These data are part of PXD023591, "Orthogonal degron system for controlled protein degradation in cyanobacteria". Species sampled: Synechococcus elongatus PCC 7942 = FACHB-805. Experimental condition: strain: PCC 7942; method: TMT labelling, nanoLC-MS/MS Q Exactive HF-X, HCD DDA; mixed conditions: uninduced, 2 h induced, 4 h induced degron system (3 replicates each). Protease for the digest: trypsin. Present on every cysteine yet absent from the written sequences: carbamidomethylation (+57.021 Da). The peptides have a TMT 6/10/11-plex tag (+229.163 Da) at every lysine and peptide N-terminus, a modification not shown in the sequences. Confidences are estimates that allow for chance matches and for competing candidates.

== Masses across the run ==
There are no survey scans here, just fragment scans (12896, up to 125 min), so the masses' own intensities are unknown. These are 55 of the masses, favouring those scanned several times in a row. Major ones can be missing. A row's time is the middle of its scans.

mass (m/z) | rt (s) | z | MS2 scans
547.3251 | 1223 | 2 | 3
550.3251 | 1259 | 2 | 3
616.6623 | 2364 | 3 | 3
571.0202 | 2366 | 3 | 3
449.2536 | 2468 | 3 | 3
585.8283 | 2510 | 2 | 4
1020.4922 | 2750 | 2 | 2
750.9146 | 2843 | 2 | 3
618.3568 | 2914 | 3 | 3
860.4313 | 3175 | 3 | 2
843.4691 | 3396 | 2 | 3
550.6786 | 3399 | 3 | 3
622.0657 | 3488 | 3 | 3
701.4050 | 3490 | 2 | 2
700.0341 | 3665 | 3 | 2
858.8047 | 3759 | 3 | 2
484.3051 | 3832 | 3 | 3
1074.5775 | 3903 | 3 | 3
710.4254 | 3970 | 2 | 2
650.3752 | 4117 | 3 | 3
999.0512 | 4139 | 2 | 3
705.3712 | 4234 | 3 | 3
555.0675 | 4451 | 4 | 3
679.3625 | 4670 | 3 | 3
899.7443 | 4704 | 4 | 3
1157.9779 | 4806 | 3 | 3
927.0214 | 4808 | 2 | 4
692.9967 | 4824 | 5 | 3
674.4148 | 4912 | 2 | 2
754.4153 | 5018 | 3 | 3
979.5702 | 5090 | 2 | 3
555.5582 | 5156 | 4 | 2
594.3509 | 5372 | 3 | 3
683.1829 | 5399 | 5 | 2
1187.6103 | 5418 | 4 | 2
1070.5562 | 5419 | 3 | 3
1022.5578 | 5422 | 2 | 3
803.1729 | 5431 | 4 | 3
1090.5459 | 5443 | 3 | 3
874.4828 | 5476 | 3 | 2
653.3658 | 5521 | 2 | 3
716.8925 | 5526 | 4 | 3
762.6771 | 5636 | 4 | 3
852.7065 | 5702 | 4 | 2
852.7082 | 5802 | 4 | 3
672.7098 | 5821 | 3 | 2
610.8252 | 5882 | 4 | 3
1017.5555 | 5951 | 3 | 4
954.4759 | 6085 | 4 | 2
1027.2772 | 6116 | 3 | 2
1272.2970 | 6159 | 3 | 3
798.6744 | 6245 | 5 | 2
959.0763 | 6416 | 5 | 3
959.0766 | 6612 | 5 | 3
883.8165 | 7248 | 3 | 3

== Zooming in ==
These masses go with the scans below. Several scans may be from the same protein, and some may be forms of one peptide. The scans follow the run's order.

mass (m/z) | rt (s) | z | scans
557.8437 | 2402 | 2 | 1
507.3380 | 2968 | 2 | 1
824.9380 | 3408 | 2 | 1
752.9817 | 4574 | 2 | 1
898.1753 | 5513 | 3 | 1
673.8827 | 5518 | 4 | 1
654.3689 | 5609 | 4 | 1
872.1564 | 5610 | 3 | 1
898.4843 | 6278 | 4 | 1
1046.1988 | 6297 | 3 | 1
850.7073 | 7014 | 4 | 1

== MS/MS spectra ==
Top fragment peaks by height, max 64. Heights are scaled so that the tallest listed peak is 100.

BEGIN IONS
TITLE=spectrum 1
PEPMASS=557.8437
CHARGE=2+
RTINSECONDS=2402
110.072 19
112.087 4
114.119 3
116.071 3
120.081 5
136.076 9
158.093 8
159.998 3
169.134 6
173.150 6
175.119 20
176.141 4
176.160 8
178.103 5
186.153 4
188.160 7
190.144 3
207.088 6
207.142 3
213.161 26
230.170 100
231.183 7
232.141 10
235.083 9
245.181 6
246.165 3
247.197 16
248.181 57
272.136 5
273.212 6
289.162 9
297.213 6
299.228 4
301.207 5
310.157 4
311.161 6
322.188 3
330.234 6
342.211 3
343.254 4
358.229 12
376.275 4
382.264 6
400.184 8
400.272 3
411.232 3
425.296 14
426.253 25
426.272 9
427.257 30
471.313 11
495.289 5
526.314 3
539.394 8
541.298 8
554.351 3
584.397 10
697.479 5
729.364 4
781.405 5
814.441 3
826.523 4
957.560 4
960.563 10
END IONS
ID: QLLLENR
Confidence: good
Ion assignments: y1 at 175.119, y2 at 289.162, b1 at 358.229, b2 at 471.313, b3 at 584.397, b4 at 697.479, b5 at 826.523, y1-NH3 at 158.093, y2-NH3 at 272.136, a1 at 330.234, immonium R-NH3 at 112.087, intact tag at 230.170

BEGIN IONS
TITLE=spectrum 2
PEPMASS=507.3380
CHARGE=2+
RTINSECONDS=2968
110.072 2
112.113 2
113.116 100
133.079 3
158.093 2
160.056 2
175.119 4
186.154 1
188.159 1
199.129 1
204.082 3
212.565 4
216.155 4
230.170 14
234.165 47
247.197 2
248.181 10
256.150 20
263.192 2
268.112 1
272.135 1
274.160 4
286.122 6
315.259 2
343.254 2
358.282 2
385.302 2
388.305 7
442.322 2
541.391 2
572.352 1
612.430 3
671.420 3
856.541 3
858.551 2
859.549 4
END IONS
ID: IVVALGGR
Confidence: good
Ion assignments: y1 at 175.119, y6 at 572.352, y7 at 671.420, b1 at 343.254, b2 at 442.322, b3 at 541.391, b4 at 612.430, y1-NH3 at 158.093, y3-NH3 at 272.135, a1 at 315.259, intact tag at 230.170

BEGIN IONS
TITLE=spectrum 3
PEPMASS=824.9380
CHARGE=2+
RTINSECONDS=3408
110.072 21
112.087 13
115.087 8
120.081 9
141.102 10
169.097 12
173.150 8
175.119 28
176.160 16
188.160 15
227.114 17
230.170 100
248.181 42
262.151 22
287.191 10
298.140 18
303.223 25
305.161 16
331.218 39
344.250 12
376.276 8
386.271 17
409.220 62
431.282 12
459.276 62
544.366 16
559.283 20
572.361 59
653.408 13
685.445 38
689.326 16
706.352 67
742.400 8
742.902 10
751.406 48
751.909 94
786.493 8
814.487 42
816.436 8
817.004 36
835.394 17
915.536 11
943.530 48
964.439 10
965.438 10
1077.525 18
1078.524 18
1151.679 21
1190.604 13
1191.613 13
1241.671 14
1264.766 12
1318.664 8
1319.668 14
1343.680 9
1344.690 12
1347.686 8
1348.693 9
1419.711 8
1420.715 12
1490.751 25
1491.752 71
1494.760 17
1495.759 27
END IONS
ID: TQLLEEPAESRF
Confidence: firm
Ion assignments: y3 at 409.220, y6 at 706.352, y7 at 835.394, y8 at 964.439, y9 at 1077.525, y10 at 1190.604, y11 at 1318.664, b1 at 331.218, b2 at 459.276, b3 at 572.361, b4 at 685.445, b5 at 814.487, b6 at 943.530, b11++ at 742.400, y2-NH3 at 305.161, y6-NH3 at 689.326, a1 at 303.223, a2 at 431.282, a3 at 544.366, a5 at 786.493, a6 at 915.536, int. EPA at 298.140, immonium R-NH3 at 112.087, immonium F at 120.081, intact tag at 230.170, b11++ 13C at 742.902, y8 13C at 965.438, y9 13C at 1078.524, y10 13C at 1191.613

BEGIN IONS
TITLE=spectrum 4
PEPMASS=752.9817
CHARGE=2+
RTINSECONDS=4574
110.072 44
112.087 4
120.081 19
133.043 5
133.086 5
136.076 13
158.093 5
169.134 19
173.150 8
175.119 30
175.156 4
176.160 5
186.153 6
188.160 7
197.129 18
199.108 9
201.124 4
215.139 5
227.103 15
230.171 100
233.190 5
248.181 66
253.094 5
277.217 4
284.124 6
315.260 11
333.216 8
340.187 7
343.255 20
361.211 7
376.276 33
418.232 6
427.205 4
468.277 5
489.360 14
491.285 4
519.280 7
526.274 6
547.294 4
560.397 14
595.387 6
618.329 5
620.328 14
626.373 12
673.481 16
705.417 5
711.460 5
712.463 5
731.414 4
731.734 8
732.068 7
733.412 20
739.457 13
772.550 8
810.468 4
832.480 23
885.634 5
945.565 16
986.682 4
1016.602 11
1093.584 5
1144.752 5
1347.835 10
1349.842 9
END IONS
ID: MGTTLVLALK
Confidence: firm
Ion assignments: y1 at 376.276, y2 at 489.360, y3 at 560.397, y4 at 673.481, y5 at 772.550, y6 at 885.634, y7 at 986.682, y9 at 1144.752, b1 at 361.211, b2 at 418.232, b3 at 519.280, b4 at 620.328, b5 at 733.412, b6 at 832.480, b7 at 945.565, b8 at 1016.602, a1 at 333.216, a3 at 491.285, a5 at 705.417, intact tag at 230.171

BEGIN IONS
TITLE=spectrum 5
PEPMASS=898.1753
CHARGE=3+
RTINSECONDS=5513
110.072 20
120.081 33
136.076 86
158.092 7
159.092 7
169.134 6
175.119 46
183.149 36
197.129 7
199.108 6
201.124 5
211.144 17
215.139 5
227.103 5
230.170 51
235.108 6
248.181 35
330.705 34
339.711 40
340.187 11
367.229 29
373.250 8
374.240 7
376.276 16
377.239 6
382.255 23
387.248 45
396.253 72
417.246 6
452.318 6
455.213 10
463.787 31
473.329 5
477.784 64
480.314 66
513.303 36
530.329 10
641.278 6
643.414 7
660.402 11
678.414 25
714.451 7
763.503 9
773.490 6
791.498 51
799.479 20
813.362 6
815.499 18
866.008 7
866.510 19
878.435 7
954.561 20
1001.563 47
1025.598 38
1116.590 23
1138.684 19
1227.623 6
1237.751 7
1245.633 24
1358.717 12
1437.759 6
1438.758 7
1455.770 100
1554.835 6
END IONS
ID: HLPTLYALVPLEDGETAILLER
Confidence: firm
Ion assignments: y1 at 175.119, y3 at 417.246, y4 at 530.329, y5 at 643.414, y6 at 714.451, y7 at 815.499, y9 at 1001.563, y10 at 1116.590, y11 at 1245.633, y12 at 1358.717, y13 at 1455.770, y14 at 1554.835, b1 at 367.229, b2 at 480.314, b4 at 678.414, b4++ at 339.711, b5 at 791.498, b5++ at 396.253, b6 at 954.561, b6++ at 477.784, b7 at 1025.598, b7++ at 513.303, b8 at 1138.684, b9 at 1237.751, y1-NH3 at 158.092, y11-H2O at 1227.623, y13-H2O at 1437.759, b4-H2O at 660.402, b4-H2O++ at 330.705, b5-H2O at 773.490, b5-H2O++ at 387.248, a2 at 452.318, a5 at 763.503, int. VP-CO at 169.134, int. LP-CO at 183.149, int. VP at 197.129, int. PT at 199.108, int. LP at 211.144, int. TL at 215.139, int. YA at 235.108, int. PLE at 340.187, int. PLED at 455.213, int. PLEDGE at 641.278, immonium H at 110.072, immonium Y at 136.076, intact tag at 230.170, y13-H2O 13C at 1438.758

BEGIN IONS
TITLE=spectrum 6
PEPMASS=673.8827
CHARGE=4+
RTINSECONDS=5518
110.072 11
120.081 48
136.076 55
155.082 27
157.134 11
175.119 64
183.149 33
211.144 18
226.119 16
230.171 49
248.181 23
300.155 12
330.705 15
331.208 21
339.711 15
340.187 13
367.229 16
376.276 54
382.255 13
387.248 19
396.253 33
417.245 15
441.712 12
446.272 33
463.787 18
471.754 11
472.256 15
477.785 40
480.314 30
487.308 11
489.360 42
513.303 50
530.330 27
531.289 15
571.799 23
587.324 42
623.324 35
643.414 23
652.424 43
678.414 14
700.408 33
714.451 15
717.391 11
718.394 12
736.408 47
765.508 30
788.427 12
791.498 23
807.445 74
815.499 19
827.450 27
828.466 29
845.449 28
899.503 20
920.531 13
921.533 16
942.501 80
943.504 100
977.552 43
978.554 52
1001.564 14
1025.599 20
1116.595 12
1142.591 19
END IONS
Same neutral mass as scan 5, at another charge and at about the same time. Shared peaks include that scan's y1, y3, y4, y5, y6, y7, y9 and y10.
ID: HLPTLYALVPLEDGETAILLER
Confidence: firm
Ion assignments: y1 at 175.119, y3 at 417.245, y4 at 530.330, y5 at 643.414, y6 at 714.451, y7 at 815.499, y9 at 1001.564, y10 at 1116.595, y11++ at 623.324, b1 at 367.229, b2 at 480.314, b4 at 678.414, b4++ at 339.711, b5 at 791.498, b5++ at 396.253, b6++ at 477.785, b7 at 1025.599, b7++ at 513.303, y17-H2O++ at 942.501, b4-H2O++ at 330.705, b5-H2O++ at 387.248, int. PLE at 340.187, immonium H at 110.072, immonium Y at 136.076, intact tag at 230.171
Probably mixed in: ETYLALGVPGASVAEGVR (3+), giving y3 at 331.208, y5 at 531.289, y7 at 717.391, b4 at 736.408, y8 at 788.427, b5 at 807.445, y9 at 845.449, b6 at 920.531, b7 at 977.552

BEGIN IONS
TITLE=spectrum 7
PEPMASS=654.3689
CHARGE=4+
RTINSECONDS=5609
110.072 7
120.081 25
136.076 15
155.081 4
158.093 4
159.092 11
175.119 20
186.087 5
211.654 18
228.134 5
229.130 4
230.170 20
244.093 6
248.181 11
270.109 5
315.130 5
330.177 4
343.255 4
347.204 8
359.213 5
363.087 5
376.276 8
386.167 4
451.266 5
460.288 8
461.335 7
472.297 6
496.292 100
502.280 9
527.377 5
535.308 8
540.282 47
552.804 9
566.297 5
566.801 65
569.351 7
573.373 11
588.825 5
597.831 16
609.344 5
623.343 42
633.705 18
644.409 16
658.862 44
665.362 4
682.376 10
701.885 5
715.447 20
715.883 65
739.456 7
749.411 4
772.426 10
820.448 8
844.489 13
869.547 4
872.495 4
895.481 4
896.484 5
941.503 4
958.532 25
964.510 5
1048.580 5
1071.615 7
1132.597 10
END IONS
ID: RTPGFSGAELANLLNEAAILTAR
Confidence: firm
Ion assignments: y1 at 175.119, y3 at 347.204, y4 at 460.288, y5 at 573.373, y6 at 644.409, y7 at 715.447, y8 at 844.489, y9 at 958.532, y10 at 1071.615, b8++ at 502.280, b9 at 1132.597, b9++ at 566.801, b10++ at 623.343, b11++ at 658.862, b12++ at 715.883, b13++ at 772.426, y1-NH3 at 158.093, y2-NH3 at 229.130, y3-NH3 at 330.177, y9-NH3 at 941.503, b14-NH3++ at 820.448, int. PG at 155.081, int. AN at 186.087, int. NL at 228.134, int. NE at 244.093, int. NEA at 315.130, int. NEAA at 386.167, immonium F at 120.081, intact tag at 230.170

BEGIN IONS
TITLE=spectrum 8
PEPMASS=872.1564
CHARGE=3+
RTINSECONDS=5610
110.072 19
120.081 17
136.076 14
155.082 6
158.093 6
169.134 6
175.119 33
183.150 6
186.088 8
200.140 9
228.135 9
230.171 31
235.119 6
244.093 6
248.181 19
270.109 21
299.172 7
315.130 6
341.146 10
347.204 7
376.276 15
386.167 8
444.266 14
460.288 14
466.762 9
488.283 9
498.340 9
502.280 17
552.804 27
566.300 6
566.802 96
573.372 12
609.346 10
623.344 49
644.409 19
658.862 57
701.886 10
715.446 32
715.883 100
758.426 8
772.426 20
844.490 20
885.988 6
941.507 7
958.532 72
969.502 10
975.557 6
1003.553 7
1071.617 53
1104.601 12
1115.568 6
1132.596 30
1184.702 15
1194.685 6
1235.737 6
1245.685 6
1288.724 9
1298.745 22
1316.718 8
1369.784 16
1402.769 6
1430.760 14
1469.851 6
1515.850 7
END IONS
Same neutral mass as scan 7, at another charge and at about the same time. The peaks in common include that scan's y3, y4, y5, y6, y7, y8, y9 and y10.
ID: RTPGFSGAELANLLNEAAILTAR
Confidence: firm
Ion assignments: y1 at 175.119, y3 at 347.204, y4 at 460.288, y5 at 573.372, y6 at 644.409, y7 at 715.446, y8 at 844.490, y9 at 958.532, y10 at 1071.617, y11 at 1184.702, y12 at 1298.745, y13 at 1369.784, b7++ at 466.762, b8 at 1003.553, b8++ at 502.280, b9 at 1132.596, b9++ at 566.802, b10 at 1245.685, b10++ at 623.344, b11 at 1316.718, b11++ at 658.862, b12 at 1430.760, b12++ at 715.883, b13++ at 772.426, b15++ at 885.988, y1-NH3 at 158.093, y9-NH3 at 941.507, b9-NH3 at 1115.568, a8 at 975.557, a9 at 1104.601, a11 at 1288.724, a12 at 1402.769, int. PG at 155.082, int. AN at 186.088, int. NL-CO at 200.140, int. NL at 228.135, int. NE at 244.093, int. LAN at 299.172, int. NEA at 315.130, int. NEAA at 386.167, immonium F at 120.081, intact tag at 230.171

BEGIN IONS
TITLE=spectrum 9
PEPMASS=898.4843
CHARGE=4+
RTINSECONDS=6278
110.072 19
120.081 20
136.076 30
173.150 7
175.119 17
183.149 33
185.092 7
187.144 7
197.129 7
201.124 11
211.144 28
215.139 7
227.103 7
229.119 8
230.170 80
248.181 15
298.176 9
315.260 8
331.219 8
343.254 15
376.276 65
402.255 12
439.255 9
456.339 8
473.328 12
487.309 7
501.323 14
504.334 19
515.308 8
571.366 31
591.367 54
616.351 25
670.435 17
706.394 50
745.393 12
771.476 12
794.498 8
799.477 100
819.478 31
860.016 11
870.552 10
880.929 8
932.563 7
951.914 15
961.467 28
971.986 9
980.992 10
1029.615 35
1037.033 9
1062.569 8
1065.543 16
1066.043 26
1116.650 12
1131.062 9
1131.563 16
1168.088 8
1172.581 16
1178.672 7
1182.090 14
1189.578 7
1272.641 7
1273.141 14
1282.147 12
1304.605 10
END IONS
ID: TAVDETDIDDAIDRVTIGMTLSPLLDSQK
Confidence: firm
Ion assignments: y1 at 376.276, y2 at 504.334, y3 at 591.367, y4 at 706.394, y5 at 819.478, y6 at 932.563, y7 at 1029.615, y7++ at 515.308, y8 at 1116.650, b1 at 331.219, b2 at 402.255, b3 at 501.323, b4 at 616.351, b5 at 745.393, b7 at 961.467, b9 at 1189.578, b10 at 1304.605, b17++ at 1037.033, b18++ at 1065.543, b19++ at 1131.062, y2-NH3 at 487.309, b20-H2O++ at 1172.581, b22-H2O++ at 1272.641, b22-NH3++ at 1273.141, a3 at 473.328, int. PL-CO at 183.149, int. SP at 185.092, int. TI-CO at 187.144, int. TI-H2O at 197.129, int. VT at 201.124, int. PL at 211.144, int. TI at 215.139, int. DI at 229.119, int. LSP at 298.176, int. PLLD at 439.255, intact tag at 230.170, b18++ 13C at 1066.043, b19++ 13C at 1131.563

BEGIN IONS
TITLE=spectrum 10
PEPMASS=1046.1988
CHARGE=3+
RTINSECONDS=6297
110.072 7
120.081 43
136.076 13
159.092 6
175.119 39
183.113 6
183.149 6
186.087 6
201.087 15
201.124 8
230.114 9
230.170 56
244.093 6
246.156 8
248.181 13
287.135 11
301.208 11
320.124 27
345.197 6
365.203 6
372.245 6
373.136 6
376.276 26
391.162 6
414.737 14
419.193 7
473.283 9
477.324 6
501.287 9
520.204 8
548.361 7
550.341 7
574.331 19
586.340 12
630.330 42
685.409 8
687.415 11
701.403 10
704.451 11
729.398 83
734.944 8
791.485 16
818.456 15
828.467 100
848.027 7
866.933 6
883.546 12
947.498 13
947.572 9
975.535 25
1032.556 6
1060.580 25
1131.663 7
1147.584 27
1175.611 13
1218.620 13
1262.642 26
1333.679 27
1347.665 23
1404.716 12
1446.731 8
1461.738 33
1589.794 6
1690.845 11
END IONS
ID: AAEEVVFGDAEVTQGAASDIEMITNLAR
Confidence: firm
Ion assignments: y1 at 175.119, y2 at 246.156, y4 at 473.283, y5 at 574.331, y6 at 687.415, y7 at 818.456, y8 at 947.498, y9 at 1060.580, y10 at 1175.611, y11 at 1262.642, y12 at 1333.679, y13 at 1404.716, y14 at 1461.738, y15 at 1589.794, y16 at 1690.845, b1 at 301.208, b2 at 372.245, b3 at 501.287, b4 at 630.330, b5 at 729.398, b6 at 828.467, b7 at 975.535, b8 at 1032.556, b9 at 1147.584, b10 at 1218.620, b11 at 1347.665, b12 at 1446.731, a5 at 701.403, int. VT-H2O at 183.113, int. QG at 186.087, int. AE at 201.087, int. VT at 201.124, int. TQ at 230.114, int. GDA at 244.093, int. TQG at 287.135, int. FGD at 320.124, int. GDAE at 373.136, int. FGDA at 391.162, int. VFGD at 419.193, immonium F at 120.081, intact tag at 230.170

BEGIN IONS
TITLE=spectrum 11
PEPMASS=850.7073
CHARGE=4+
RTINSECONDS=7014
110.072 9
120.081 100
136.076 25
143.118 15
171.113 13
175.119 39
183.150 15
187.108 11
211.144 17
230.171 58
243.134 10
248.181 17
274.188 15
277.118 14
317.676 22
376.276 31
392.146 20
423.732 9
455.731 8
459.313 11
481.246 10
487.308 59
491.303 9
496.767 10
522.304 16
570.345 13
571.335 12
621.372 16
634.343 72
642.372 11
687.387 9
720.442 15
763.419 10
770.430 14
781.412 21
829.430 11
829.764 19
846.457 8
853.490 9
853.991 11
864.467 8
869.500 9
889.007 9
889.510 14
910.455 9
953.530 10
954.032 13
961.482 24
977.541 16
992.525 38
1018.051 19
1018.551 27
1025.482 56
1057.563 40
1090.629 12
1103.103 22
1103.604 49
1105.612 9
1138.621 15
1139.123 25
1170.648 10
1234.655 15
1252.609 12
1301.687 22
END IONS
ID: TGVM[+15.9949]FEDVAGIEEAKEELQEVVSFLR
Confidence: good
Ion assignments: y1 at 175.119, y4 at 522.304, y5 at 621.372, y6 at 720.442, y8 at 977.541, y9 at 1090.629, y12++ at 853.490, y13++ at 889.007, y14++ at 953.530, y15++ at 1018.051, y17++ at 1103.103, y18++ at 1138.621, b3 at 487.308, b4 at 634.343, b5 at 781.412, b6 at 910.455, b7 at 1025.482, b10 at 1252.609, y21-NH3++ at 1301.687, b4-CH4SO at 570.345, b6-CH4SO at 846.457, b7-CH4SO at 961.482, a3 at 459.313, int. VA-CO at 143.118, int. VA at 171.113, int. VS at 187.108, int. IE at 243.134, int. FE at 277.118, int. FED at 392.146, int. EEAK at 687.387, immonium F at 120.081, intact tag at 230.171, y12++ 13C at 853.991, y13++ 13C at 889.510, y14++ 13C at 954.032, y15++ 13C at 1018.551, y17++ 13C at 1103.604, y18++ 13C at 1139.123

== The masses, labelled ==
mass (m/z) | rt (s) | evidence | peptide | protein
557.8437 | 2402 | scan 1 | QLLLENR | ftsH
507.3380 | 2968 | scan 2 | IVVALGGR | ftsH
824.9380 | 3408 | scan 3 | TQLLEEPAESRF | Biotin carboxylase (Q31N88)
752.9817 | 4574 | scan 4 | MGTTLVLALK | Protein serine/threonine phosphatase (Q31P59)
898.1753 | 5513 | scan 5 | HLPTLYALVPLEDGETAILLER | Protein serine/threonine phosphatase (Q31P59)
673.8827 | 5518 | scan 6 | HLPTLYALVPLEDGETAILLER | Protein serine/threonine phosphatase (Q31P59)
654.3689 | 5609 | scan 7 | RTPGFSGAELANLLNEAAILTAR | ftsH
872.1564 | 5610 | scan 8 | RTPGFSGAELANLLNEAAILTAR | ftsH
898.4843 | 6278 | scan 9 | TAVDETDIDDAIDRVTIGMTLSPLLDSQK | ftsH
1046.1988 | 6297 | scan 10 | AAEEVVFGDAEVTQGAASDIEMITNLAR | ftsH
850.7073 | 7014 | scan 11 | TGVM[+15.9949]FEDVAGIEEAKEELQEVVSFLR | ftsH

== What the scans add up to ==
- Scans 1, 2, 7, 8, 9, 10 and 11: 6 peptides of ATP-dependent zinc metalloprotease FtsH (ftsH, Q31PJ1). These scans cover residues 163-188, 368-390, 394-422, 485-520 and 581-587 of its 632 residues.
- Scans 4, 5 and 6: 2 peptides of Protein serine/threonine phosphatase (Synpcc7942_1130, Q31P59). These scans cover residues 83-104 and 357-366 of its 604 residues.